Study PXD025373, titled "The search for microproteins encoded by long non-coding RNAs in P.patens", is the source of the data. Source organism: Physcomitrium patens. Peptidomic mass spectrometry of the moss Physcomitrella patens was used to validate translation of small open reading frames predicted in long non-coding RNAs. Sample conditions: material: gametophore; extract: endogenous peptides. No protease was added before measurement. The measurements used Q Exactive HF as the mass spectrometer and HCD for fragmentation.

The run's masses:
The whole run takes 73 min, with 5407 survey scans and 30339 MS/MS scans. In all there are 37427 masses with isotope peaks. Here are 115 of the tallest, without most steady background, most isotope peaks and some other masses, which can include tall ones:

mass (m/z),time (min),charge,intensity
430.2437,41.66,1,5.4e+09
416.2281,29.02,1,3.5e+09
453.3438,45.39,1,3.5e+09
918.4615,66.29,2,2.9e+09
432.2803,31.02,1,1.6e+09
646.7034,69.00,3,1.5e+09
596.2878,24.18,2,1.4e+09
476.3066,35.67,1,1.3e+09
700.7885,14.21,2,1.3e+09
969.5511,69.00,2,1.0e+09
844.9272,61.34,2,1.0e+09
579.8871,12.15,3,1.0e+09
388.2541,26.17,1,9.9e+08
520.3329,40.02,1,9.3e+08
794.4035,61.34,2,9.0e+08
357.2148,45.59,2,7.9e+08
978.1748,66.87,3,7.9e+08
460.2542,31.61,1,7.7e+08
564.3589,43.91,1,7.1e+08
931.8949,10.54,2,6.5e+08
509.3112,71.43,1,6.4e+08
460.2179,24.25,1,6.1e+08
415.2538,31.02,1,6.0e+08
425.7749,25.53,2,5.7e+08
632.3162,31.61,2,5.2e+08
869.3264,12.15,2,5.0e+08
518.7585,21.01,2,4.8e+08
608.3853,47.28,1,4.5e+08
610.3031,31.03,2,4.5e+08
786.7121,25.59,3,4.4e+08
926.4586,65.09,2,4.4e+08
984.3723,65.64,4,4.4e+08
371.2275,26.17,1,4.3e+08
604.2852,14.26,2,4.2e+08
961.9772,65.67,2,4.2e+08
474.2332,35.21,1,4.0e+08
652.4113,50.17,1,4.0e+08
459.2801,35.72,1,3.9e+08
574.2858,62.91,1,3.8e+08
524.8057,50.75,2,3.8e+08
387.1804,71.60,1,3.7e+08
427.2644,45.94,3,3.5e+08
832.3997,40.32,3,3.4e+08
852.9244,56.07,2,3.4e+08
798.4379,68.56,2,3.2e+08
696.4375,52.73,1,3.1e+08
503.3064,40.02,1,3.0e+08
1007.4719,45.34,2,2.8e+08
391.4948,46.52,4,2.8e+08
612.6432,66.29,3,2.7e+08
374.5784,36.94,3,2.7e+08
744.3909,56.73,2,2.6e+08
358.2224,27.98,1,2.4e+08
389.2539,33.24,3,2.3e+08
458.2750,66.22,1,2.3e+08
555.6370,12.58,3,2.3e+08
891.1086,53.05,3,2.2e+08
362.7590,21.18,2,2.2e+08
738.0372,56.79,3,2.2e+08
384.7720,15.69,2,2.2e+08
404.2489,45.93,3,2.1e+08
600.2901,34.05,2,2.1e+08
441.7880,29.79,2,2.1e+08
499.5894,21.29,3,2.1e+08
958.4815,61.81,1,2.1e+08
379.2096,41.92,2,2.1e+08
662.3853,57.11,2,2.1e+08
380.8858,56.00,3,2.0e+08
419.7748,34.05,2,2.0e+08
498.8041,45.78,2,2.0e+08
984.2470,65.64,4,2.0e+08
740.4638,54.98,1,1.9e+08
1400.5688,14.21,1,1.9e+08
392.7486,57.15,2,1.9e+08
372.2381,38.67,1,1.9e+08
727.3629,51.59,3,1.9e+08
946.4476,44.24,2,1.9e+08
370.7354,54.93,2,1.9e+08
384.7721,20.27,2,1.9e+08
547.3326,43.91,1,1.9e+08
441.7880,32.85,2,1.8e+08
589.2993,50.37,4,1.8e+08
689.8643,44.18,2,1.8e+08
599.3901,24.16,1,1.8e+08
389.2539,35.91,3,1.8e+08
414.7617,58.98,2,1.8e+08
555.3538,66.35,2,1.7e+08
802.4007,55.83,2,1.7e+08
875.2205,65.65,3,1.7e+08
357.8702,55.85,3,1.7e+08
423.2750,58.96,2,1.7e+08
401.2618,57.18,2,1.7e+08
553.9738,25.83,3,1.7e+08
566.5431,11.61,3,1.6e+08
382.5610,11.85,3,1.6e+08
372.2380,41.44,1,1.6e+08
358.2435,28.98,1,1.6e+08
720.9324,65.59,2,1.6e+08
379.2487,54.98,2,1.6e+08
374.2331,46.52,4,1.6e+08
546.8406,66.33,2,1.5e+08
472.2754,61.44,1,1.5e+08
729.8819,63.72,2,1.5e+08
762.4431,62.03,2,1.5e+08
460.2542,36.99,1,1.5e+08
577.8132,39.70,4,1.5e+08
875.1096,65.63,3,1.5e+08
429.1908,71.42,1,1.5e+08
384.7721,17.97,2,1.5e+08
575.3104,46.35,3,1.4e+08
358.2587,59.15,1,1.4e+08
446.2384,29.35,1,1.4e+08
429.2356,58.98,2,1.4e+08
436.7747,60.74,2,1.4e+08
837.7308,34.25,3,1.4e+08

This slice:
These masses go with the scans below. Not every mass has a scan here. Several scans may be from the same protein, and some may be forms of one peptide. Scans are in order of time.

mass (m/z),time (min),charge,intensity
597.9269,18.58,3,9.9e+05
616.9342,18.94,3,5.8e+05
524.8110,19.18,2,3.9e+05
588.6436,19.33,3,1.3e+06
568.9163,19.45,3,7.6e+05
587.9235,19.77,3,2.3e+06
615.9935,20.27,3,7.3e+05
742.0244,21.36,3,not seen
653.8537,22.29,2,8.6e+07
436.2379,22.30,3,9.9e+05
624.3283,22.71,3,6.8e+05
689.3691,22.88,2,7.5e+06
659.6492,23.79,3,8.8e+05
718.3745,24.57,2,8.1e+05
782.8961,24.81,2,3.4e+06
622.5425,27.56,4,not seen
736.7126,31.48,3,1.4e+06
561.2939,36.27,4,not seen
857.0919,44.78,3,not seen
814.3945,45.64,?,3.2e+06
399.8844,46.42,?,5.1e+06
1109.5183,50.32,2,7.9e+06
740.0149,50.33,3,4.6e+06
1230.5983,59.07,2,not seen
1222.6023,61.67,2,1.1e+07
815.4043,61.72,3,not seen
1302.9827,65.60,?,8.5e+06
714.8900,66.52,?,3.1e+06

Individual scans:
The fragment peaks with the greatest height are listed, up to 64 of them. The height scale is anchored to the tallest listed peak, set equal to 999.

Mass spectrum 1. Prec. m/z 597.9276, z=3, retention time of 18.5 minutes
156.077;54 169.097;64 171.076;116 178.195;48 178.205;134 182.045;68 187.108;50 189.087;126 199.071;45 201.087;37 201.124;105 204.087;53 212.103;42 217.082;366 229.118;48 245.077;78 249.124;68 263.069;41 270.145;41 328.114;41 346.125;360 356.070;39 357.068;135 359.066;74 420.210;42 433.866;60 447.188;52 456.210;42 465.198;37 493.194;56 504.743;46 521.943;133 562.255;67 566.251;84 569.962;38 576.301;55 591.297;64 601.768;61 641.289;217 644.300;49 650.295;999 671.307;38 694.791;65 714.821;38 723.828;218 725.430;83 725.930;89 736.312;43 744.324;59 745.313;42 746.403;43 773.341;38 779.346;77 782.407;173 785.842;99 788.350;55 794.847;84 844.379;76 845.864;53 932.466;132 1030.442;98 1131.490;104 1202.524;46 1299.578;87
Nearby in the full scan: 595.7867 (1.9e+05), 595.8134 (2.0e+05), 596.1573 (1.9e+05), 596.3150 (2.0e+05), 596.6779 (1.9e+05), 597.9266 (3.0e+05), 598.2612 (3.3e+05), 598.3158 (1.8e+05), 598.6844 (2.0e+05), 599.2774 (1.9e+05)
Call: TDEFPATGEAESHKDAS (prob. 99%)
Source protein: Uncharacterized protein (LOC112285801, A9SSU4)
Interpreted peaks: PA internal (169.097), a2 (189.087), b2-18 (199.071), EA internal (201.087), b2 (217.082), DE internal (245.077), PAT internal (270.145), b3-18 (328.114), b3 (346.125), y4 (420.210), PATGE internal (456.210), a4 (465.198), b4 (493.194), y11^2+ (566.251), y12^2+ (601.768), y13-18^2+ (641.289), y6 (644.300), y13^2+ (650.295), y14-18^2+ (714.821), y14^2+ (723.828), b7-18 (744.324), y7 (773.341), y15-18^2+ (779.346), y15^2+ (788.350), y8 (844.379), y16^2+ (845.864), y10 (1030.442), y11 (1131.490), y12 (1202.524), y13 (1299.578)

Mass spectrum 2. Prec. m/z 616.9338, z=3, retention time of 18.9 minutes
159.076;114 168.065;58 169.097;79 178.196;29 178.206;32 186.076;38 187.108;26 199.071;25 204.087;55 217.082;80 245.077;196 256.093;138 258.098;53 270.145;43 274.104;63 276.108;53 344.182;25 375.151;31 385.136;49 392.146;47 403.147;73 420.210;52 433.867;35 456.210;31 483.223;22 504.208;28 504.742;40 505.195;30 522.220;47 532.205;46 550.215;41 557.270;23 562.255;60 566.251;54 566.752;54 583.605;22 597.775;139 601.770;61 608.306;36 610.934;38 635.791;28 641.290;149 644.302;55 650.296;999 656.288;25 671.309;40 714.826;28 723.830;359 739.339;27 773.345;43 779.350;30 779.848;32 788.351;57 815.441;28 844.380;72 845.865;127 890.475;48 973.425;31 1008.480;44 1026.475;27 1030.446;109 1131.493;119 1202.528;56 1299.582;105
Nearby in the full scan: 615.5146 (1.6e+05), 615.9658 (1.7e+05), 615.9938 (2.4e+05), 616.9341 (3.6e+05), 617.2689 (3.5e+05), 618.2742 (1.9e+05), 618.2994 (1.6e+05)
Compared with scan 1, this peptide measures about 57.02 Da heavier. The peaks in common include that scan's y11^2+, y12, y12^2+, y13, y13^2+, y14^2+, y15^2+ and y16^2+. Shifted by that mass: that scan's b2 to 274.104 (b3 here), b3 to 403.147 (b4 here), b4 to 550.215 (b5 here).
Call: GTDEFPATGEAESHKDAS (prob. 99%)
Source protein: Uncharacterized protein (LOC112285801, A9SSU4)
Interpreted peaks: b2 (159.076), PA internal (169.097), TD-18 internal (199.071), TD internal (217.082), DE internal (245.077), b3-18 (256.093), PAT internal (270.145), b3 (274.104), a4 (375.151), b4-18 (385.136), DEF internal (392.146), b4 (403.147), y4 (420.210), PATGE internal (456.210), a5 (522.220), b5-18 (532.205), b5 (550.215), y5 (557.270), y11^2+ (566.251), y11^2+ M+1 (566.752), y12^2+ (601.770), parent-18^3+ (610.934), y13-18^2+ (641.290), y6 (644.302), y13^2+ (650.296), y14-18^2+ (714.826), y14^2+ (723.830), y7 (773.345), b15^2+ (779.350), b15^2+ M+1 (779.848), y15^2+ (788.351), y8 (844.380), y16^2+ (845.865), y9 (973.425), y10 (1030.446), y11 (1131.493), y12 (1202.528), y13 (1299.582)

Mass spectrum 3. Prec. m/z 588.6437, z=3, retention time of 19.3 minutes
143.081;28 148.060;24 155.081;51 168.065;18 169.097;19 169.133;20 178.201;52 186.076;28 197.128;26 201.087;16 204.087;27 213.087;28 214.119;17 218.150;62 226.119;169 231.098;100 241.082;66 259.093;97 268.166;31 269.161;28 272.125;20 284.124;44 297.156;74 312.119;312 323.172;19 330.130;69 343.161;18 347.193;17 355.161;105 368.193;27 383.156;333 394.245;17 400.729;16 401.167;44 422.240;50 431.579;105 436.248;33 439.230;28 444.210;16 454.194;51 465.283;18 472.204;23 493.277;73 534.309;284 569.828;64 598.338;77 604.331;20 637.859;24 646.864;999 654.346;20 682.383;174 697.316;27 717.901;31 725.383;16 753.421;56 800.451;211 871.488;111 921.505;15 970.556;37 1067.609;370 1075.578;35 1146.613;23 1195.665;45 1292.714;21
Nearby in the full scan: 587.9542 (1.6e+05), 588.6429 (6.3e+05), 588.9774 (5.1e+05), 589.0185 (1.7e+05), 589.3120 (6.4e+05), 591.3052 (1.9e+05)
Call: EEAAAPGAPVAPVKEEAK (prob. 99%)
Source protein: Uncharacterized protein (LOC112273668, A0A2K1ITG5)
Interpreted peaks: AA internal (143.081), PG internal (155.081), AP internal (169.097), PV-28 internal (169.133), PV internal (197.128), EA internal (201.087), AAA internal (214.119), y2 (218.150), APG internal (226.119), a2 (231.098), b2-18 (241.082), b2 (259.093), APV internal (268.166), EAA internal (272.125), AAPG internal (297.156), b3-18 (312.119), PGAP internal (323.172), b3 (330.130), EAAA internal (343.161), y3 (347.193), b4-18 (383.156), y7^2+ (400.729), b4 (401.167), PGAPV internal (422.240), y8^2+ (436.248), a5 (444.210), b5-18 (454.194), b5 (472.204), PGAPVA internal (493.277), y10^2+ (534.309), y11^2+ (569.828), y12^2+ (598.338), y5 (604.331), y13-18^2+ (637.859), y13^2+ (646.864), PVKEEA internal (654.346), y14^2+ (682.383), b8 (697.316), y15^2+ (717.901), y16^2+ (753.421), y7 (800.451), y8 (871.488), y9 (970.556), y10 (1067.609), y12 (1195.665), y13 (1292.714)

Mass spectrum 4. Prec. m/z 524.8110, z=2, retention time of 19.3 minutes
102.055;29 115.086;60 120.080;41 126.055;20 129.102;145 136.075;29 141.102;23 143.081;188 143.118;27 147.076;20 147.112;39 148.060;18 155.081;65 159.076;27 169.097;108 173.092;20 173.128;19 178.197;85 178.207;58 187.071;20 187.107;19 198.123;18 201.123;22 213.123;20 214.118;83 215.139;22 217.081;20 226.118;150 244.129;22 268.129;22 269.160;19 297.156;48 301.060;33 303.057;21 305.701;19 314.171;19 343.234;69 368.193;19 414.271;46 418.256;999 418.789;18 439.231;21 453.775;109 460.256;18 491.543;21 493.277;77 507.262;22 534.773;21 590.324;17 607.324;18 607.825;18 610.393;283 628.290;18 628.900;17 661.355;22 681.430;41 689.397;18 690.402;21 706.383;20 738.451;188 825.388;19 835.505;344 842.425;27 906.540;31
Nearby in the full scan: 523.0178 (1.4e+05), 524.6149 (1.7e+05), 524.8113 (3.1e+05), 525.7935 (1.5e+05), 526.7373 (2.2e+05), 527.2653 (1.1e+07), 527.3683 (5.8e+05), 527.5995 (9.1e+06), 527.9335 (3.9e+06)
Call: AAAPGAPVAPVK (prob. 99%)
Source protein: Uncharacterized protein (LOC112273668, A0A2K1ITG5)
Interpreted peaks: a2 (115.086), y1-18 (129.102), AP-28 internal (141.102), b2 (143.081), y1 (147.112), PG internal (155.081), AP internal (169.097), b3 (214.118), APG internal (226.118), AAPG internal (297.156), y6^2+ (305.701), y3 (343.234), b5 (368.193), y4 (414.271), y9^2+ (418.256), b6 (439.231), y10^2+ (453.775), PGAPVA internal (493.277), y6 (610.393), y7 (681.430), b9 (706.383), y8 (738.451), y9 (835.505), y10 (906.540)

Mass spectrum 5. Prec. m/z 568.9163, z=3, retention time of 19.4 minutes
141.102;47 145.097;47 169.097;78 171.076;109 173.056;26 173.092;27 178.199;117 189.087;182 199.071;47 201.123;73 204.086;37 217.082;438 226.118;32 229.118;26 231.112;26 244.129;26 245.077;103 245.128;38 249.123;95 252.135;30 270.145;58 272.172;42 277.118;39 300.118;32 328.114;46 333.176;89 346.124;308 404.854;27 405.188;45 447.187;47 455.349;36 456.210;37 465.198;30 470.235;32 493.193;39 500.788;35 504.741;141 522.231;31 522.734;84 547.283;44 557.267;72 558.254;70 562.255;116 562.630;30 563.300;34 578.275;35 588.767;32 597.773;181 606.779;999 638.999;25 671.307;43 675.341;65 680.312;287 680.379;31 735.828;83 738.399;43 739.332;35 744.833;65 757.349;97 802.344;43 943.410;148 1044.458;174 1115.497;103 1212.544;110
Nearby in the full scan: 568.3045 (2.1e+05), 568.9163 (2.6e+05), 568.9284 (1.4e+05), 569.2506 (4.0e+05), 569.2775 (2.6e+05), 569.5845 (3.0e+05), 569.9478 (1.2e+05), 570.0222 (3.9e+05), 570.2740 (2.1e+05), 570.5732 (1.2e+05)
Relative to scan 1, the neutral mass is about 87.03 Da lighter. The peaks in common include that scan's b2, b3 and b4. Shifted by that mass: that scan's y4 to 333.176 (y3 here), y6 to 557.267 (y5 here), y8 to 757.349 (y7 here), y10 to 943.410 (y9 here), y11 to 1044.458 (y10 here).
Call: TDEFPATGEAESHKDA (prob. 99%)
Source protein: Uncharacterized protein (LOC112285801, A9SSU4)
Interpreted peaks: PA-28 internal (141.102), AT-28 internal (145.097), PA internal (169.097), AT internal (173.092), a2 (189.087), b2-18 (199.071), b2 (217.082), KD internal (244.129), DE internal (245.077), FP internal (245.128), EF-28 internal (249.123), PAT-18 internal (252.135), PAT internal (270.145), EF internal (277.118), b3-18 (328.114), y3 (333.176), b3 (346.124), PATGE internal (456.210), a4 (465.198), y4 (470.235), b4 (493.193), y10^2+ (522.734), y5 (557.267), y11^2+ (558.254), y12-18^2+ (597.773), y12^2+ (606.779), y13-18^2+ (671.307), y13^2+ (680.312), y14-18^2+ (735.828), y7-18 (739.332), y14^2+ (744.833), y7 (757.349), y15^2+ (802.344), y9 (943.410), y10 (1044.458), y11 (1115.497), y12 (1212.544)

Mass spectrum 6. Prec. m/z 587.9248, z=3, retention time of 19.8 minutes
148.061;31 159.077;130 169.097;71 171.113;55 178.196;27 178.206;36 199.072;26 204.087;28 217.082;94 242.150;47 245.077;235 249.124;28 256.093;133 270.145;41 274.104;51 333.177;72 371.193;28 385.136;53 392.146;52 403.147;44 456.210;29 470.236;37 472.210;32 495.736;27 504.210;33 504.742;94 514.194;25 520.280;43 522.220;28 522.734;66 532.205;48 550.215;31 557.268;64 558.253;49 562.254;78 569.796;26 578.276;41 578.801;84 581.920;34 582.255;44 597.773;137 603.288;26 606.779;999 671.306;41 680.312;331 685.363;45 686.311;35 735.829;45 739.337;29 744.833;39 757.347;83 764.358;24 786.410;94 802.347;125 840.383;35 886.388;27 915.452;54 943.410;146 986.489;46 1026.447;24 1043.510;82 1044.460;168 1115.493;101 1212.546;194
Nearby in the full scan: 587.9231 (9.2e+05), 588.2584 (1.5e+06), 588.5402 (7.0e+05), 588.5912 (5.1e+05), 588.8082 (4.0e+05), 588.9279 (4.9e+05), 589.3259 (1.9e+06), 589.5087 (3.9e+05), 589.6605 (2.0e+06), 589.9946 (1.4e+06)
Compared with scan 5, this peptide measures about 57.03 Da heavier. The peaks in common include scan 5's y10^2+, y11, y11^2+, y12, y12^2+, y13^2+, y14^2+ and y15^2+. Shifted by that mass: scan 5's b2 to 274.104 (b3 here), b3 to 403.147 (b4 here), b4 to 550.215 (b5 here).
Call: GTDEFPATGEAESHKDA (prob. 99%)
Source protein: Uncharacterized protein (LOC112285801, A9SSU4)
Interpreted peaks: b2 (159.077), PA internal (169.097), TD-18 internal (199.072), TD internal (217.082), DE internal (245.077), b3-18 (256.093), PAT internal (270.145), b3 (274.104), y3 (333.177), b4-18 (385.136), DEF internal (392.146), b4 (403.147), PATGE internal (456.210), y4 (470.236), y9^2+ (472.210), a5 (522.220), y10^2+ (522.734), b5-18 (532.205), b5 (550.215), y5 (557.268), y11^2+ (558.253), parent-18^3+ (581.920), parent-18^3+ M+1 (582.255), y12-18^2+ (597.773), y12^2+ (606.779), y13-18^2+ (671.306), y13^2+ (680.312), y6 (686.311), y14-18^2+ (735.829), y7-18 (739.337), y14^2+ (744.833), y7 (757.347), y15^2+ (802.347), y8 (886.388), y9 (943.410), y10-18 (1026.447), y10 (1044.460), y11 (1115.493), y12 (1212.546)

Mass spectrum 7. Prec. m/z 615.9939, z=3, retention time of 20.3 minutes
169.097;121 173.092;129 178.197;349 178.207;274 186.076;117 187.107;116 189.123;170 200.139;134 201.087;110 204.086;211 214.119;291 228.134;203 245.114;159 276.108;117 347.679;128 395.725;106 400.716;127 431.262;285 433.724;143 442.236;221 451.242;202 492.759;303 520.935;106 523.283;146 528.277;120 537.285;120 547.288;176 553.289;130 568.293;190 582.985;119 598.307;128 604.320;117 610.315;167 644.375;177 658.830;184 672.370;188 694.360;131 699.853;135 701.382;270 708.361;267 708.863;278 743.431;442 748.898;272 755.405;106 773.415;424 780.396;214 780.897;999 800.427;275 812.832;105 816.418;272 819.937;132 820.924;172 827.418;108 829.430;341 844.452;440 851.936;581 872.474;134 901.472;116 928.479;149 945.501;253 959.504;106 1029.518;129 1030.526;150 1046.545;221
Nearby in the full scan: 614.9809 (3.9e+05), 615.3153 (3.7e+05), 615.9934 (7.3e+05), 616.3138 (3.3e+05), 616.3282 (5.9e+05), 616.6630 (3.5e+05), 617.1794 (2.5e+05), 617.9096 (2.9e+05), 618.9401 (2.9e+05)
Call: KGAKDTAQTTAENVKNLG (prob. 99%)
Source protein: Uncharacterized protein (LOC112285801, A9SSU4)
Interpreted peaks: b2-17 (169.097), TA internal (173.092), y2 (189.123), AK internal (200.139), AE internal (201.087), NV internal (214.119), NL internal (228.134), b8^2+ (400.716), y4 (431.262), b9-18^2+ (442.236), b9^2+ (451.242), b10-18^2+ (492.759), b11-18^2+ (528.277), b11^2+ (537.285), parent-17^3+ (610.315), y6 (644.375), b13^2+ (658.830), b7 (672.370), b14-17^2+ (699.853), b14^2+ (708.361), b14^2+ M+1 (708.863), y7-18 (755.405), y7 (773.415), b8 (800.427), b16-17^2+ (820.924), y8-17 (827.418), b16^2+ (829.430), y8 (844.452), b9 (901.472), y9-17 (928.479), y9 (945.501), y10-17 (1029.518), y10-17 M+1 (1030.526), y10 (1046.545)

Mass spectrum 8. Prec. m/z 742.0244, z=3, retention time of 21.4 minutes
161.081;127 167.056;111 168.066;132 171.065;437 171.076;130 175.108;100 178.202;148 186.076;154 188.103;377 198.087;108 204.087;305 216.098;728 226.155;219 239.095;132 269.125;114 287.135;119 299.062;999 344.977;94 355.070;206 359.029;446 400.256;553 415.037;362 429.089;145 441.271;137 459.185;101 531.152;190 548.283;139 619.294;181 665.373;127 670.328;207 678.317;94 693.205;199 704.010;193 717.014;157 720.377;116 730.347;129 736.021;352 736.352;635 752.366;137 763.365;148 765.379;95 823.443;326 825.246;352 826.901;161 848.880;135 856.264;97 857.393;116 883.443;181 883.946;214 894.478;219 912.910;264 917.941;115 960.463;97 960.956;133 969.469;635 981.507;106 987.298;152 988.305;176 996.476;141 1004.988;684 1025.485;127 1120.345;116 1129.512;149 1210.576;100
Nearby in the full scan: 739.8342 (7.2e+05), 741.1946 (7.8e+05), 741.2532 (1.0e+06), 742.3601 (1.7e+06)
Call: NTAGDIKNEADNSASAHQPKVG (prob. 99%)
Source protein: Uncharacterized protein (LOC112285801, A9SSU4)
Interpreted peaks: y2 (175.108), a2 (188.103), b2-18 (198.087), b2 (216.098), PK internal (226.155), b3-18 (269.125), b3 (287.135), y4 (400.256), b5 (459.185), y11^2+ (548.283), y6 (665.373), y20^3+ (670.328), y21^3+ (704.010), parent-18^3+ (736.021), parent-17^3+ (736.352), y8 (823.443), y16^2+ (826.901), b17^2+ (848.880), y17^2+ (883.443), y17^2+ M+1 (883.946), y9 (894.478), b18^2+ (912.910), y19-18^2+ (960.463), y19-17^2+ (960.956), y19^2+ (969.469), y10 (981.507), b10-18 (996.476), y20^2+ (1004.988), b20^2+ (1025.485), b11 (1129.512), y12 (1210.576)

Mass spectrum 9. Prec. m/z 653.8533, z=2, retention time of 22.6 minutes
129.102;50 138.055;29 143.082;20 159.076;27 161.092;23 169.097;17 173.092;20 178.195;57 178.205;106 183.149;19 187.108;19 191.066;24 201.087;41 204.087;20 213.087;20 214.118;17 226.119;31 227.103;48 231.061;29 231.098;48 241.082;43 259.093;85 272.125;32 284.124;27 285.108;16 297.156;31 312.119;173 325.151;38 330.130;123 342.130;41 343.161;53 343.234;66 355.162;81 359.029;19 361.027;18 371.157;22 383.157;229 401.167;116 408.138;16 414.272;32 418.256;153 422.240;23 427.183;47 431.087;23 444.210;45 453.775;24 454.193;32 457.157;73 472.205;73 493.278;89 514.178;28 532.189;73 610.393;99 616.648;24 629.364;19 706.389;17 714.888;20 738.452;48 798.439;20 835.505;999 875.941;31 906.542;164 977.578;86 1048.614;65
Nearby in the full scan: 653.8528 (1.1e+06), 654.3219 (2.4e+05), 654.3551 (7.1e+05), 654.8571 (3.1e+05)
Against scan 4, the neutral mass is about 258.08 Da heavier. Recurring here: that scan's y3, y4, y6, y8, y9, y9^2+, y10 and y10^2+. Moved by the same mass: that scan's b2 to 401.167 (b4 here), b3 to 472.205 (b5 here).
Call: EEAAAPGAPVAPVK (prob. 99%)
Source protein: Uncharacterized protein (LOC112273668, A0A2K1ITG5)
Interpreted peaks: y1-18 (129.102), AA internal (143.082), AP internal (169.097), EA-28 internal (173.092), EA internal (201.087), AAA internal (214.118), APG internal (226.119), a2 (231.098), b2-18 (241.082), b2 (259.093), EAA internal (272.125), AAPG internal (297.156), b3-18 (312.119), b3 (330.130), EAAA internal (343.161), y3 (343.234), b4-18 (383.157), b4 (401.167), y4 (414.272), y9^2+ (418.256), PGAPV internal (422.240), a5 (444.210), y10^2+ (453.775), b5-18 (454.193), b5 (472.205), PGAPVA internal (493.278), y6 (610.393), y8 (738.452), y9 (835.505), y10 (906.542), y11 (977.578), y12 (1048.614)

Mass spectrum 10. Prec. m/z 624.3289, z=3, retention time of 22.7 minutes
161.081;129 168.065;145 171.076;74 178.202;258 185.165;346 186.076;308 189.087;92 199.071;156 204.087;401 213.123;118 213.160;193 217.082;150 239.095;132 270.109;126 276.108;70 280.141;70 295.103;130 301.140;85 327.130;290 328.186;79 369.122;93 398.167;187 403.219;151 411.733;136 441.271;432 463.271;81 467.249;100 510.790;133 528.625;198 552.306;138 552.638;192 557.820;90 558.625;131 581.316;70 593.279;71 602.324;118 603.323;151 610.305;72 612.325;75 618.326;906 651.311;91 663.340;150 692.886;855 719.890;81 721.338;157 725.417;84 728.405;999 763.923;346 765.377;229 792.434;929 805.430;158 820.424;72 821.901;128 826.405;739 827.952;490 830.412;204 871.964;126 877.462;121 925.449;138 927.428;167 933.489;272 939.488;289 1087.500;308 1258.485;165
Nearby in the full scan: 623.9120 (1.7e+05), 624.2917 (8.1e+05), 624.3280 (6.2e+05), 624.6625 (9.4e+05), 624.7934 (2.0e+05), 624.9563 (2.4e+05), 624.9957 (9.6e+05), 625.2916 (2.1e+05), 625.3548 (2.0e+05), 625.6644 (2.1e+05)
Call: ESAGAAGNVVREKAEQVR (prob. 90%)
Source protein: Uncharacterized protein (LOC112285801, A9SSU4)
Interpreted peaks: a2 (189.087), b2-18 (199.071), b2 (217.082), b3-18 (270.109), b4-18 (327.130), b5-18 (398.167), y15^3+ (528.625), y16^3+ (552.306), y16^3+ M+1 (552.638), y9^2+ (557.820), y17^3+ (581.316), y5 (602.324), parent-18^3+ (618.326), y12^2+ (692.886), y13-17^2+ (719.890), y13^2+ (728.405), y14^2+ (763.923), y15^2+ (792.434), y16^2+ (827.952)

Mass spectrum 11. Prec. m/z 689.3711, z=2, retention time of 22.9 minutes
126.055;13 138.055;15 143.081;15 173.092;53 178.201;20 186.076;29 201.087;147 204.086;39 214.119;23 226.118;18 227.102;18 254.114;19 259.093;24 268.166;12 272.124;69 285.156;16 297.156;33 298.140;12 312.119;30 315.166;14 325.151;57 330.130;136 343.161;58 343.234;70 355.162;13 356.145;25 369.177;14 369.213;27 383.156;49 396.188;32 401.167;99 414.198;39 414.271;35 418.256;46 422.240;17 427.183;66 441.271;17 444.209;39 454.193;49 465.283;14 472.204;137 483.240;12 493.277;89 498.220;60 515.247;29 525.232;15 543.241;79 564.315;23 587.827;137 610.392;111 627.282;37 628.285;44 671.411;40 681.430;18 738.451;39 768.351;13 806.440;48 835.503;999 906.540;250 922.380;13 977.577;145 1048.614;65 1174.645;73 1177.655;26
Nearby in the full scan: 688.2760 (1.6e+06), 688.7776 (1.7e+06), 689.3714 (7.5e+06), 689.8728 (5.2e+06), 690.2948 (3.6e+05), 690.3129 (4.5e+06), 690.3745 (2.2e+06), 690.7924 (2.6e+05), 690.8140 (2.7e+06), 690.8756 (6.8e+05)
Against scan 9, the neutral mass is about 71.04 Da heavier. Recurring here: that scan's y4, y6, y8, y9, y9^2+, y10, y11 and y12. Shifted by that mass: that scan's b2 to 330.130 (b3 here), b3 to 401.167 (b4 here), b4 to 472.204 (b5 here), b5 to 543.241 (b6 here).
Call: AEEAAAPGAPVAPVK (prob. 99%)
Source protein: Uncharacterized protein (LOC112273668, A0A2K1ITG5)
Interpreted peaks: AA internal (143.081), a2 (173.092), b2 (201.087), AAA internal (214.119), APG internal (226.118), EAA-18 internal (254.114), EE internal (259.093), APV internal (268.166), EAA internal (272.124), AAPG internal (297.156), b3-18 (312.119), b3 (330.130), EAAA internal (343.161), y3 (343.234), b4-18 (383.156), b4 (401.167), y4 (414.271), y9^2+ (418.256), PGAPV internal (422.240), a5 (444.209), b5-18 (454.193), b5 (472.204), PGAPVA internal (493.277), a6 (515.247), b6-18 (525.232), b6 (543.241), y6 (610.392), y7 (681.430), y8 (738.451), b9 (768.351), y9 (835.503), y10 (906.540), y11 (977.577), y12 (1048.614), y13 (1177.655)

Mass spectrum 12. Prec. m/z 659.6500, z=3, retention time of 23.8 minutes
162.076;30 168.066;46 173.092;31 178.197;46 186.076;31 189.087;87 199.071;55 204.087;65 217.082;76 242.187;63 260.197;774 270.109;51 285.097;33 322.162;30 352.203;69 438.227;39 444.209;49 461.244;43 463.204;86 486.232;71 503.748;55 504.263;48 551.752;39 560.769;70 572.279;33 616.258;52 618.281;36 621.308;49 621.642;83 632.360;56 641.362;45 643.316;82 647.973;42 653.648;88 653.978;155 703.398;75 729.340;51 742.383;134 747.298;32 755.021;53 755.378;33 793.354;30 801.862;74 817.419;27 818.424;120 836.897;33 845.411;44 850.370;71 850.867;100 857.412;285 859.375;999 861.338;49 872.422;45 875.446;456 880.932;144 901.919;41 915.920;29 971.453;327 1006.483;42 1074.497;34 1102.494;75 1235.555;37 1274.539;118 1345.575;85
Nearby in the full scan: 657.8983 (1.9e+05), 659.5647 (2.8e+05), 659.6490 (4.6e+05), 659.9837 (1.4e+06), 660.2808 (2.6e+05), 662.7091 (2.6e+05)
Call: DTAQRAVDNMGDAKEDIK (prob. 99%)
Source protein: Uncharacterized protein (LOC112285801, A9SSU4)
Interpreted peaks: TA internal (173.092), a2 (189.087), b2-18 (199.071), b2 (217.082), y2-18 (242.187), y2 (260.197), b3-18 (270.109), b6^2+ (322.162), y6^2+ (352.203), y8^2+ (438.227), DAKE internal (444.209), b9^2+ (486.232), y9^2+ (503.748), y4 (504.263), b10^2+ (551.752), y10^2+ (560.769), b5 (572.279), y11^2+ (618.281), y17^3+ (621.308), y17^3+ M+1 (621.642), y5 (632.360), b6 (643.316), parent-18^3+ (653.648), parent-17^3+ (653.978), y6 (703.398), b7 (742.383), b15-17^2+ (793.354), b15^2+ (801.862), y7 (818.424), y15-17^2+ (836.897), y15^2+ (845.411), b16-18^2+ (850.370), b16-17^2+ (850.867), b8 (857.412), b16^2+ (859.375), y16-17^2+ (872.422), y8 (875.446), y16^2+ (880.932), b17^2+ (915.920), b9 (971.453), y9 (1006.483), a10 (1074.497), b10 (1102.494), y11 (1235.555), b12 (1274.539), b13 (1345.575)

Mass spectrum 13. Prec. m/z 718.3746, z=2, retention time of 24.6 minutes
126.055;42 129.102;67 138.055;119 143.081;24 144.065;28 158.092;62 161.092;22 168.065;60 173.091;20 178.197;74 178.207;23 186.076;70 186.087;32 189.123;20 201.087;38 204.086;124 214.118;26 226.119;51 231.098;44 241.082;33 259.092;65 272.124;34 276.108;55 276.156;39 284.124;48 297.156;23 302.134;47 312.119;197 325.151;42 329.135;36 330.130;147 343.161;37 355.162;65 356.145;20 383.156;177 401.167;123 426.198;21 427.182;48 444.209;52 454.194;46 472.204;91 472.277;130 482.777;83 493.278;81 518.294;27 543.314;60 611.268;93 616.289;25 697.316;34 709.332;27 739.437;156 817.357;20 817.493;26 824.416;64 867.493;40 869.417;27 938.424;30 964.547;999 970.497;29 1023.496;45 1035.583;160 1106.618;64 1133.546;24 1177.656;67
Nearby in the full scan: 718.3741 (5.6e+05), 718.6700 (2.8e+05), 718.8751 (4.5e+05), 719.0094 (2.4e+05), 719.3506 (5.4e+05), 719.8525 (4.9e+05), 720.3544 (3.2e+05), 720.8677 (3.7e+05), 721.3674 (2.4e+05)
Relative to scan 9, the neutral mass is about 129.04 Da heavier. Shared peaks include scan 9's b2, b3, b4 and b5. Shifted by that mass: that scan's y3 to 472.277 (y4 here), y4 to 543.314 (y5 here), y6 to 739.437 (y7 here), y8 to 867.493 (y9 here), y9 to 964.547 (y10 here).
Call: EEAAAPGAPVAPVKE (prob. 99%)
Source protein: Uncharacterized protein (LOC112273668, A0A2K1ITG5)
Interpreted peaks: AA internal (143.081), EA-28 internal (173.091), EA internal (201.087), AAA internal (214.118), APG internal (226.119), a2 (231.098), b2-18 (241.082), b2 (259.092), EAA internal (272.124), y2 (276.156), AAPG internal (297.156), a3 (302.134), b3-18 (312.119), b3 (330.130), EAAA internal (343.161), b4-18 (383.156), b4 (401.167), a5 (444.209), b5-18 (454.194), b5 (472.204), y4 (472.277), y10^2+ (482.777), PGAPVA internal (493.278), y11^2+ (518.294), y5 (543.314), b8 (697.316), y7 (739.437), y9 (867.493), y10 (964.547), y11 (1035.583), y12 (1106.618), y13 (1177.656)

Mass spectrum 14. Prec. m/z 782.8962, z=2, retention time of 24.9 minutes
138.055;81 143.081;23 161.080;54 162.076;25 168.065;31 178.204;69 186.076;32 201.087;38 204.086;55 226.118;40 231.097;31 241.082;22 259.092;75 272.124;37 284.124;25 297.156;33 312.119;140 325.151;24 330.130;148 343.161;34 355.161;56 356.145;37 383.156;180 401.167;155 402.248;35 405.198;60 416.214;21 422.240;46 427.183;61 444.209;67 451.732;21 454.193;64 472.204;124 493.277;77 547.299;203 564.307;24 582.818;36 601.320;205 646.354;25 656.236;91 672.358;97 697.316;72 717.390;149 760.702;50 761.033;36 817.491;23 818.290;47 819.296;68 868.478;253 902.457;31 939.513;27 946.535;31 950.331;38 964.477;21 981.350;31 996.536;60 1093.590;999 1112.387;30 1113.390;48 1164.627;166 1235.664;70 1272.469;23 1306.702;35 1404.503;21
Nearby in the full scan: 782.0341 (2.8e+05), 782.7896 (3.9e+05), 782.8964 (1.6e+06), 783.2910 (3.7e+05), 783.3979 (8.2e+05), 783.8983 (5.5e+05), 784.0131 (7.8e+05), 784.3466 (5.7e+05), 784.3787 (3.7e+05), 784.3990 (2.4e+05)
Compared with scan 13, this peptide measures about 129.04 Da heavier. The peaks in common include scan 13's b2, b3, b4, b5 and b8. Moved by the same mass: scan 13's y2 to 405.198 (y3 here), y4 to 601.320 (y5 here), y5 to 672.358 (y6 here), y7 to 868.478 (y8 here), y9 to 996.536 (y10 here).
Call: EEAAAPGAPVAPVKEE (prob. 99%)
Source protein: Uncharacterized protein (LOC112273668, A0A2K1ITG5)
Interpreted peaks: AA internal (143.081), EA internal (201.087), APG internal (226.118), a2 (231.097), b2-18 (241.082), b2 (259.092), EAA internal (272.124), AAPG internal (297.156), b3-18 (312.119), b3 (330.130), EAAA internal (343.161), b4-18 (383.156), b4 (401.167), y3 (405.198), PGAPV internal (422.240), a5 (444.209), b5-18 (454.193), b5 (472.204), PGAPVA internal (493.277), y11^2+ (547.299), y12^2+ (582.818), y5 (601.320), y6 (672.358), b8 (697.316), y8 (868.478), y9 (939.513), b11 (964.477), y10 (996.536), y11 (1093.590), y12 (1164.627), y13 (1235.664), y14 (1306.702)

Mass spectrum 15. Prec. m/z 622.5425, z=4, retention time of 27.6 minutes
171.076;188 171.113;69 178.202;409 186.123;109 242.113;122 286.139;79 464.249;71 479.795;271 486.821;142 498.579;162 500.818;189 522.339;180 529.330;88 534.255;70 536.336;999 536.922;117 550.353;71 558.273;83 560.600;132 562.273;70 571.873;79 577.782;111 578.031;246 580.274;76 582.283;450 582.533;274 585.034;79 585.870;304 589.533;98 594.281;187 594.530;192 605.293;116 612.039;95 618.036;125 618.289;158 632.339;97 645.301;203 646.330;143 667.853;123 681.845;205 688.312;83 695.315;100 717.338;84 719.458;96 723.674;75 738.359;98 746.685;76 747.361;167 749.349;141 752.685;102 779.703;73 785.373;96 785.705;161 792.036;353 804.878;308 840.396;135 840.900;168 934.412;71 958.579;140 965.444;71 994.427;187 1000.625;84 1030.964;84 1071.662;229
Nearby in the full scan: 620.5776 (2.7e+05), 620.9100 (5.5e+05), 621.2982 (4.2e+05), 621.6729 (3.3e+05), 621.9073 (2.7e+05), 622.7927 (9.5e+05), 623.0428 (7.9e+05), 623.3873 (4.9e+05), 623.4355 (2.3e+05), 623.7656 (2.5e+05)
Call: (ac)-AGAGKMSYADMAKTKGNDAKESVD (prob. 99%)
Source protein: Uncharacterized protein (LOC112285801, A9SSU4)
Interpreted peaks: b2 (171.076), b3 (242.113), y14^3+ (498.579), y15^3+ (536.922), b6 (558.273), y16^3+ (560.600), y11^2+ (582.283), y23^4+ (594.281), y23^4+ M+1 (594.530), parent-18^4+ (618.036), parent-17^4+ (618.289), b7 (645.301), y12^2+ (646.330), y13^2+ (681.845), y14-18^2+ (738.359), y14^2+ (747.361), y21^3+ (749.349), b23^3+ (785.373), b23^3+ M+1 (785.705), y23^3+ (792.036), y15^2+ (804.878), y16^2+ (840.396), y16^2+ M+1 (840.900), y9 (934.412), y18^2+ (965.444), b10 (994.427), y19^2+ (1030.964)

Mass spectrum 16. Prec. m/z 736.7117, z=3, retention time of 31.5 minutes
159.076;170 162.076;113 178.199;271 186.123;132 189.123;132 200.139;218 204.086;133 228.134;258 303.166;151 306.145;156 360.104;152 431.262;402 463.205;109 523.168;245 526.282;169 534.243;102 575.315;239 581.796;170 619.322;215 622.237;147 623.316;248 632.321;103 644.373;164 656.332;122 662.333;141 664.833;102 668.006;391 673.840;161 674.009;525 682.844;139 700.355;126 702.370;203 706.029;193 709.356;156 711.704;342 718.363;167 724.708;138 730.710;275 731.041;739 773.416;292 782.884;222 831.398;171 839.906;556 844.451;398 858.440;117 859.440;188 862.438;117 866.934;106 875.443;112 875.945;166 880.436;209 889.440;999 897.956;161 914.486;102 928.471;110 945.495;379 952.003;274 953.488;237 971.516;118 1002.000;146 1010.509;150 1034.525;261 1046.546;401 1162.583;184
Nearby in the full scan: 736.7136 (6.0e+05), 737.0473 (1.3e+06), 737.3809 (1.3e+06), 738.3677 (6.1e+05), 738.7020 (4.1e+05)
Compared with scan 7, this peptide measures about 362.15 Da heavier. Recurring here: scan 7's y2, y4, y6, y7, y8, y9 and y10. Shifted by that mass, divided by the ion's charge: that scan's b7 to 1034.525 (b11 here), b8 to 1162.583 (b12 here), b8^2+ to 581.796 (b12^2+ here), b9^2+ to 632.321 (b13^2+ here), b11^2+ to 718.363 (b15^2+ here).
Call: SAFGKGAKDTAQTTAENVKNLG (prob. 99%)
Source protein: Uncharacterized protein (LOC112285801, A9SSU4)
Interpreted peaks: b2 (159.076), GK internal (186.123), y2 (189.123), AK internal (200.139), NL internal (228.134), y3 (303.166), b3 (306.145), y4 (431.262), b12^2+ (581.796), b7 (619.322), b13^2+ (632.321), y6 (644.373), b14^2+ (682.844), b15-18^2+ (709.356), b15^2+ (718.363), parent-18^3+ (730.710), parent-17^3+ (731.041), y7 (773.416), b16^2+ (782.884), b17-17^2+ (831.398), b17^2+ (839.906), y8 (844.451), y17^2+ (859.440), b9 (862.438), b18-18^2+ (880.436), b18^2+ (889.440), y18-18^2+ (914.486), y9-17 (928.471), y9 (945.495), y19^2+ (952.003), b19^2+ (953.488), b20-17^2+ (1002.000), b20^2+ (1010.509), b11 (1034.525), y10 (1046.546), b12 (1162.583)

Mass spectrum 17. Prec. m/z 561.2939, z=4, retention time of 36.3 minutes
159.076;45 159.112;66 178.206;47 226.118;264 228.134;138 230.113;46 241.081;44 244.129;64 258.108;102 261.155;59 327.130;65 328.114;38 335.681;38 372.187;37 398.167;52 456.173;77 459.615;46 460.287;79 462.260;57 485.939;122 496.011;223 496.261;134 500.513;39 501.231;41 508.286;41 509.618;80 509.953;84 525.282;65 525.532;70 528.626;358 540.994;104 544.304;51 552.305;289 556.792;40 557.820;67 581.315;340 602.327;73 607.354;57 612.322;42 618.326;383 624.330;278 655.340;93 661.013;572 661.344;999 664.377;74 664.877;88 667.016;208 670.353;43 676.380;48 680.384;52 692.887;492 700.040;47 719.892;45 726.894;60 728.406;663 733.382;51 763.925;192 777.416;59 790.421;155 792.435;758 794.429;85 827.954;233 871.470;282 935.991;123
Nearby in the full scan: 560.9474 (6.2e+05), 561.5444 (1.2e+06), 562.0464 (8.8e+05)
Against scan 10, the neutral mass is about 371.18 Da heavier. The peaks in common include scan 10's y12^2+, y13^2+, y14^2+, y15^2+, y15^3+, y16^2+, y16^3+ and y17^3+.
Call: GSVQESAGAAGNVVREKAEQVR (prob. 99%)
Source protein: Uncharacterized protein (LOC112285801, A9SSU4)
Interpreted peaks: SA internal (159.076), b3-18 (226.118), VQ internal (228.134), QE-28 internal (230.113), b3 (244.129), QE internal (258.108), b4 (372.187), y12^3+ (462.260), y13^3+ (485.939), y19^4+ (500.513), b5 (501.231), y8^2+ (508.286), y14^3+ (509.618), y14^3+ M+1 (509.953), y20^4+ (525.282), y20^4+ M+1 (525.532), y15^3+ (528.626), y16^3+ (552.305), parent-18^4+ (556.792), y9^2+ (557.820), y17^3+ (581.315), y5 (602.327), y10^2+ (607.354), y18^3+ (624.330), y11^2+ (664.377), y11^2+ M+1 (664.877), y19^3+ (667.016), y12^2+ (692.887), y20^3+ (700.040), y13-17^2+ (719.892), y13^2+ (728.406), y14^2+ (763.925), y15^2+ (792.435), y16^2+ (827.954), y17^2+ (871.470), y18^2+ (935.991)

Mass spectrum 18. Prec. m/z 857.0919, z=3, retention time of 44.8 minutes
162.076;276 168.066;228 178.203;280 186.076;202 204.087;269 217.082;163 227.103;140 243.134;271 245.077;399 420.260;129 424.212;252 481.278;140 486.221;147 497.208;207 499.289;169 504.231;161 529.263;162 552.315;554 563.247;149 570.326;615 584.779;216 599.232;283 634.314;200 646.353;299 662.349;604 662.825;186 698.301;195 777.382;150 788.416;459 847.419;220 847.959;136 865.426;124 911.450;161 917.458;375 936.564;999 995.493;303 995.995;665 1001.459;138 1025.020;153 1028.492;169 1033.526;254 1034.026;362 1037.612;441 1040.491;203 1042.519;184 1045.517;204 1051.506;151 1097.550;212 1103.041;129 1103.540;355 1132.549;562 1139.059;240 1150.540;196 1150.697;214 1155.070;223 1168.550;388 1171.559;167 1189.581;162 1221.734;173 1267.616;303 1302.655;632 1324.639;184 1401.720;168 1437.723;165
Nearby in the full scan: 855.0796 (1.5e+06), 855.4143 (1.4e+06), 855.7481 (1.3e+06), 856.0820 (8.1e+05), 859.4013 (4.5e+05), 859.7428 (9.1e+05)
Call: EAGKIAPEDEQVGLSQEGKVQDEL (prob. 99%)
Source protein: AB hydrolase-1 domain-containing protein (LOC112295403, A9RWR3)
Interpreted peaks: ED-28 internal (217.082), PE internal (227.103), y2-18 (243.134), ED internal (245.077), b5-18 (481.278), y4-18 (486.221), b5 (499.289), y4 (504.231), b6-18 (552.315), b6 (570.326), b11^2+ (584.779), PEDEQ internal (599.232), b12^2+ (634.314), b13^2+ (662.825), PEDEQV internal (698.301), y7 (788.416), b9 (911.450), y8 (917.458), b20-17^2+ (1025.020), y9-17 (1028.492), b20^2+ (1033.526), b20^2+ M+1 (1034.026), b10 (1040.491), y9 (1045.517), b21^2+ (1097.550), y10 (1132.549), b11-18 (1150.540), b22^2+ (1155.070), b11 (1168.550), b12 (1267.616), y12 (1302.655), b13 (1324.639), y13 (1401.720), b14 (1437.723)

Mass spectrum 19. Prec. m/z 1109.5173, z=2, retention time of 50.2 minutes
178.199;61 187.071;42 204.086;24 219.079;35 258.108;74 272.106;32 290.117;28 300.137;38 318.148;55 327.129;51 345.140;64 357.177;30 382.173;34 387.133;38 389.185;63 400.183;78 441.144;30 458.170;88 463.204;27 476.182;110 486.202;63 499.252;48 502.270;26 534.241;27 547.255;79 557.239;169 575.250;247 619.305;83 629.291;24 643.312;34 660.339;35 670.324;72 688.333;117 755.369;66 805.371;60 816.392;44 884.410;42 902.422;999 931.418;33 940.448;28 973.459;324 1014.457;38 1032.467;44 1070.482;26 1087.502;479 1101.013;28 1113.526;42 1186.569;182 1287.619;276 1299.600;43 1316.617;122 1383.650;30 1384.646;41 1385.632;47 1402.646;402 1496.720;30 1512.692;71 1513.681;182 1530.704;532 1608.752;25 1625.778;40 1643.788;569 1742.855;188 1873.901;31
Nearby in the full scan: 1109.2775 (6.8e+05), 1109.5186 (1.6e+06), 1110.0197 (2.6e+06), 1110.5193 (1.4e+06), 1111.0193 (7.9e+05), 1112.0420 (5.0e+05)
Call: GEASMVIQDTVNAPGERISDE (prob. 99%)
Source protein: Uncharacterized protein (LOC112285801, A9SSU4)
Interpreted peaks: b2 (187.071), SM internal (219.079), b3 (258.108), ASM-18 internal (272.106), ASM internal (290.117), SMV-18 internal (300.137), SMV internal (318.148), b4-18 (327.129), b4 (345.140), IQD internal (357.177), ASMV internal (389.185), b5-18 (458.170), y4 (463.204), b5 (476.182), a6 (547.255), b6-18 (557.239), b6 (575.250), y5 (619.305), a7 (660.339), b7-18 (670.324), b7 (688.333), y7 (805.371), b8 (816.392), y8-18 (884.410), y8 (902.422), b9 (931.418), y9 (973.459), b10-18 (1014.457), b10 (1032.467), y10-17 (1070.482), y10 (1087.502), parent-17^2+ (1101.013), b11-18 (1113.526), y11 (1186.569), y12 (1287.619), b13-17 (1299.600), b13 (1316.617), y13-18 (1384.646), y13 (1402.646), y14-18 (1512.692), y14-17 (1513.681), y14 (1530.704), y15-18 (1625.778), y15 (1643.788), y16 (1742.855), y17 (1873.901)

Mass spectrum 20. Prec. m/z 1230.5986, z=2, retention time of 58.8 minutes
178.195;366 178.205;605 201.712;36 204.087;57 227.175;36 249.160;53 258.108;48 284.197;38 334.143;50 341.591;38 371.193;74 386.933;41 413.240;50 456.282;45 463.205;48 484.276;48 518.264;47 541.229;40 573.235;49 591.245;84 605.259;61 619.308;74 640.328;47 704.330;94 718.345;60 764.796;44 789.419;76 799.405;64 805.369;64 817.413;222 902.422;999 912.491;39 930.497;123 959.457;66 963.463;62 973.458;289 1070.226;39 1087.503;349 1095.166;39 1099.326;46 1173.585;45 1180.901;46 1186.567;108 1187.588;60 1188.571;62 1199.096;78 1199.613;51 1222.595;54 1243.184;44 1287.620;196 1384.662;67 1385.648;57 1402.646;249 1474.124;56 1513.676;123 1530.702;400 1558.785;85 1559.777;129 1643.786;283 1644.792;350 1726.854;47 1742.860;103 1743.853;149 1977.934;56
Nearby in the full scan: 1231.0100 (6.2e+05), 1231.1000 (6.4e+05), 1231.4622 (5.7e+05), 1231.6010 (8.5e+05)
Relative to scan 19, the neutral mass is about 242.16 Da heavier. Recurring here: that scan's y9, y10, y11, y12, y13, y14, y15 and y16. Moved by the same mass: that scan's b5 to 718.345 (b7 here), b6 to 817.413 (b8 here), b7 to 930.497 (b9 here), b9 to 1173.585 (b11 here), b13 to 1558.785 (b15 here).
Call: ILGEASM(ox)VIQDTVNAPGERISDE (prob. 99%)
Source protein: Uncharacterized protein (LOC112285801, A9SSU4)
Interpreted peaks: b2 (227.175), GEA internal (258.108), b3 (284.197), SM(ox)V internal (334.143), LGEA internal (371.193), b4 (413.240), a5 (456.282), y4 (463.205), b5 (484.276), y5 (619.308), b7 (718.345), a8 (789.419), b8-18 (799.405), y7 (805.369), b8 (817.413), y8 (902.422), b9-18 (912.491), b9 (930.497), y9 (973.458), y10 (1087.503), b11 (1173.585), y11 (1186.567), y12 (1287.620), y13 (1402.646), y14-17 (1513.676), y14 (1530.702), b15 (1558.785), b15 M+1 (1559.777), y15 (1643.786), y15 M+1 (1644.792), y16 (1742.860), y16 M+1 (1743.853)

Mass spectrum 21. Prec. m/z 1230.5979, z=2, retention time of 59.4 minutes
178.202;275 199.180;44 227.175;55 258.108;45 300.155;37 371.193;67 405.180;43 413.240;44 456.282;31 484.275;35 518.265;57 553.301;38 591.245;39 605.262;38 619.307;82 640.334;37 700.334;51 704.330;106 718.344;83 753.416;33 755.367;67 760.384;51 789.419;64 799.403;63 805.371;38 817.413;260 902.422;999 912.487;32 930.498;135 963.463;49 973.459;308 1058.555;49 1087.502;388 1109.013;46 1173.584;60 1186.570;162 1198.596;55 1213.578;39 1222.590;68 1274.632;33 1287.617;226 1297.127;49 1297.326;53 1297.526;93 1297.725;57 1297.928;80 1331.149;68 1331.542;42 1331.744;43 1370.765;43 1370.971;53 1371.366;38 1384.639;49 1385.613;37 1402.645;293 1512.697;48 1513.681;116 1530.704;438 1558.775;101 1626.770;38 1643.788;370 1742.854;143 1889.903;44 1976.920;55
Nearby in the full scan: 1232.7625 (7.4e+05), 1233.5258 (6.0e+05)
The same precursor as scan 20. The peaks in common include that scan's y9, y10, y11, y12, y13, y14, y15 and y16.
Call: ILGEASM(ox)VIQDTVNAPGERISDE (prob. 99%)
Source protein: Uncharacterized protein (LOC112285801, A9SSU4)
Interpreted peaks: a2 (199.180), b2 (227.175), GEA internal (258.108), LGE internal (300.155), LGEA internal (371.193), ASM(ox)V internal (405.180), b4 (413.240), a5 (456.282), b5 (484.275), b6-18 (553.301), y5 (619.307), b7-18 (700.334), b7 (718.344), b8-64 (753.416), a8 (789.419), b8-18 (799.403), y7 (805.371), b8 (817.413), y8 (902.422), b9-18 (912.487), b9 (930.498), y9 (973.459), b10 (1058.555), y10 (1087.502), y21-17^2+ (1109.013), b11 (1173.584), y11 (1186.570), parent-64^2+ (1198.596), b12 (1274.632), y12 (1287.617), y13-18 (1384.639), y13-17 (1385.613), y13 (1402.645), y14-18 (1512.697), y14-17 (1513.681), y14 (1530.704), b15 (1558.775), y15-17 (1626.770), y15 (1643.788), y16 (1742.854), y17 (1889.903), y18 (1976.920)

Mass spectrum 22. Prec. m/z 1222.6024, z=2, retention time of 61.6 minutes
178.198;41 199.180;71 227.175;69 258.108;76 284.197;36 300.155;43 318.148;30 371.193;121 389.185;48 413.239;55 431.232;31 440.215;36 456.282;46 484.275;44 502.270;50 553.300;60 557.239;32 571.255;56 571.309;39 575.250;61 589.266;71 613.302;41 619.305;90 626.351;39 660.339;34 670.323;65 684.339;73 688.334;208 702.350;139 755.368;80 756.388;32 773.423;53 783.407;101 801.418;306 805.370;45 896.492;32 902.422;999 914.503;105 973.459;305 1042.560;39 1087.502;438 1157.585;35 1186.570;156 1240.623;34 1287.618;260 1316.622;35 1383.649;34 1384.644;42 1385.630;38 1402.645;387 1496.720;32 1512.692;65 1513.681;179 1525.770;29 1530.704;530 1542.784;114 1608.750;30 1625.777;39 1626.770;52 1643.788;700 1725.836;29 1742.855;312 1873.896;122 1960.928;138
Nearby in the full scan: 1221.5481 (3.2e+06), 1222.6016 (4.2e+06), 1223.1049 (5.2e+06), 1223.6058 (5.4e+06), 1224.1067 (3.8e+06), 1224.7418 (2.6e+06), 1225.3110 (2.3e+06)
Compared with scan 21, this peptide measures about 15.99 Da lighter. Shared peaks include that scan's y9, y10, y11, y12, y13, y14, y15 and y16. Moved by the same mass: that scan's b7 to 702.350, b8 to 801.418, b9 to 914.503, b10 to 1042.560, b11 to 1157.585.
Call: ILGEASMVIQDTVNAPGERISDE (prob. 99%)
Source protein: Uncharacterized protein (LOC112285801, A9SSU4)
Interpreted peaks: a2 (199.180), b2 (227.175), GEA internal (258.108), b3 (284.197), LGE internal (300.155), SMV internal (318.148), LGEA internal (371.193), ASMV internal (389.185), b4 (413.239), SMVI internal (431.232), a5 (456.282), b5 (484.275), b6-18 (553.300), b6 (571.309), y5 (619.305), b7-18 (684.339), b7 (702.350), a8 (773.423), b8-18 (783.407), b8 (801.418), y7 (805.370), b9-18 (896.492), y8 (902.422), b9 (914.503), y9 (973.459), b10 (1042.560), y10 (1087.502), b11 (1157.585), y11 (1186.570), b12-18 (1240.623), y12 (1287.618), y13-18 (1384.644), y13-17 (1385.630), y13 (1402.645), y14-18 (1512.692), y14-17 (1513.681), b15-17 (1525.770), y14 (1530.704), b15 (1542.784), y15-18 (1625.777), y15-17 (1626.770), y15 (1643.788), y16-17 (1725.836), y16 (1742.855), y17 (1873.896), y18 (1960.928)

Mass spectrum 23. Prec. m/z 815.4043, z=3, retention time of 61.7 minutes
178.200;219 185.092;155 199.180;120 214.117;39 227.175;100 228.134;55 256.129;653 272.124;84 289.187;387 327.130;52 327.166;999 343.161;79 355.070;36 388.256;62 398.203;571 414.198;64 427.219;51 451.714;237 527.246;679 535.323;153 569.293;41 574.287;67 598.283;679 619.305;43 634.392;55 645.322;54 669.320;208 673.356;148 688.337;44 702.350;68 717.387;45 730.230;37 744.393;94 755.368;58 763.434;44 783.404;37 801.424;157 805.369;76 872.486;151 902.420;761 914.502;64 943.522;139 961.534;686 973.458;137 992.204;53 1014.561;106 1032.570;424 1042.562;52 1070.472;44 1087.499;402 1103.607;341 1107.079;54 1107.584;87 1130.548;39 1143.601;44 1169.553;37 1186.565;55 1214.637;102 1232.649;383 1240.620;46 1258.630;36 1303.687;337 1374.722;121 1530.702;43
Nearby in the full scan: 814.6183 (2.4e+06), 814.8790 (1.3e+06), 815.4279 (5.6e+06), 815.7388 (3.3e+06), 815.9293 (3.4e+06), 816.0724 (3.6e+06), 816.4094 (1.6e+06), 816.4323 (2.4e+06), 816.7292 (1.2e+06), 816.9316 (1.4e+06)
The same neutral mass as scan 22, at another charge and at about the same time. Shared peaks include that scan's b10, y5, y7, y8, y9, y10, y11 and y14.
Call: ILGEASMVIQDTVNAPGERISDE (prob. 99%)
Source protein: Uncharacterized protein (LOC112285801, A9SSU4)
Interpreted peaks: a2 (199.180), b2 (227.175), y8^2+ (451.714), y5 (619.305), b7 (702.350), b8-18 (783.404), b8 (801.424), y7 (805.369), y8 (902.420), b9 (914.502), y9 (973.458), a10 (1014.561), b10 (1042.562), y10-17 (1070.472), y10 (1087.499), y11-17 (1169.553), y11 (1186.565), b12-18 (1240.620), b12 (1258.630), y14 (1530.702)

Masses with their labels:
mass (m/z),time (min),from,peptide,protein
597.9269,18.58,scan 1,TDEFPATGEAESHKDAS,Uncharacterized protein (A9SSU4)
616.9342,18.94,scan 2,GTDEFPATGEAESHKDAS,Uncharacterized protein (A9SSU4)
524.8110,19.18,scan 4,AAAPGAPVAPVK,Uncharacterized protein (A0A2K1ITG5)
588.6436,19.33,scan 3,EEAAAPGAPVAPVKEEAK,Uncharacterized protein (A0A2K1ITG5)
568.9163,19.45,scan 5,TDEFPATGEAESHKDA,Uncharacterized protein (A9SSU4)
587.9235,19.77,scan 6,GTDEFPATGEAESHKDA,Uncharacterized protein (A9SSU4)
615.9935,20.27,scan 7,KGAKDTAQTTAENVKNLG,Uncharacterized protein (A9SSU4)
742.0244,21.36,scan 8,NTAGDIKNEADNSASAHQPKVG,Uncharacterized protein (A9SSU4)
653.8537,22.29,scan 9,EEAAAPGAPVAPVK,Uncharacterized protein (A0A2K1ITG5)
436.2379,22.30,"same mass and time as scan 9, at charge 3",EEAAAPGAPVAPVK,Uncharacterized protein (A0A2K1ITG5)
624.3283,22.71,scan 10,ESAGAAGNVVREKAEQVR,Uncharacterized protein (A9SSU4)
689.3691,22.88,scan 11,AEEAAAPGAPVAPVK,Uncharacterized protein (A0A2K1ITG5)
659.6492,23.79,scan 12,DTAQRAVDNMGDAKEDIK,Uncharacterized protein (A9SSU4)
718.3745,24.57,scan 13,EEAAAPGAPVAPVKE,Uncharacterized protein (A0A2K1ITG5)
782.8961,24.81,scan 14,EEAAAPGAPVAPVKEE,Uncharacterized protein (A0A2K1ITG5)
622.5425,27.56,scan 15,(ac)-AGAGKMSYADMAKTKGNDAKESVD,Uncharacterized protein (A9SSU4)
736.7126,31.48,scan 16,SAFGKGAKDTAQTTAENVKNLG,Uncharacterized protein (A9SSU4)
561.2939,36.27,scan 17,GSVQESAGAAGNVVREKAEQVR,Uncharacterized protein (A9SSU4)
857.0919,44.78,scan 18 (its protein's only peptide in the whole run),EAGKIAPEDEQVGLSQEGKVQDEL,AB hydrolase-1 domain-containing protein (A9RWR3) (rests on one peptide)
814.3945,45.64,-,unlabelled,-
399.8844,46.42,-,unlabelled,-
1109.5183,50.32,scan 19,GEASMVIQDTVNAPGERISDE,Uncharacterized protein (A9SSU4)
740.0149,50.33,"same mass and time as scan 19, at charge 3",GEASMVIQDTVNAPGERISDE,Uncharacterized protein (A9SSU4)
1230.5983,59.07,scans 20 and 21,ILGEASM(ox)VIQDTVNAPGERISDE,Uncharacterized protein (A9SSU4)
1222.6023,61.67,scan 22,ILGEASMVIQDTVNAPGERISDE,Uncharacterized protein (A9SSU4)
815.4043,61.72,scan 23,ILGEASMVIQDTVNAPGERISDE,Uncharacterized protein (A9SSU4)
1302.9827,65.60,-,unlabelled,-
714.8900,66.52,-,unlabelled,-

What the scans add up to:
- Scans 1, 2, 5, 6, 7, 8, 10, 12, 15, 16, 17, 19, 20, 21, 22 and 23: 13 peptides of Uncharacterized protein (LOC112285801, A9SSU4). These scans cover residues 2-25, 43-64, 131-148, 416-433, 445-466, 488-509 and 613-635 of its 635 residues.
- Scans 3, 4, 9, 11, 13 and 14: 6 peptides of Uncharacterized protein (LOC112273668, A0A2K1ITG5). These scans cover residues 109-127 of its 193 residues.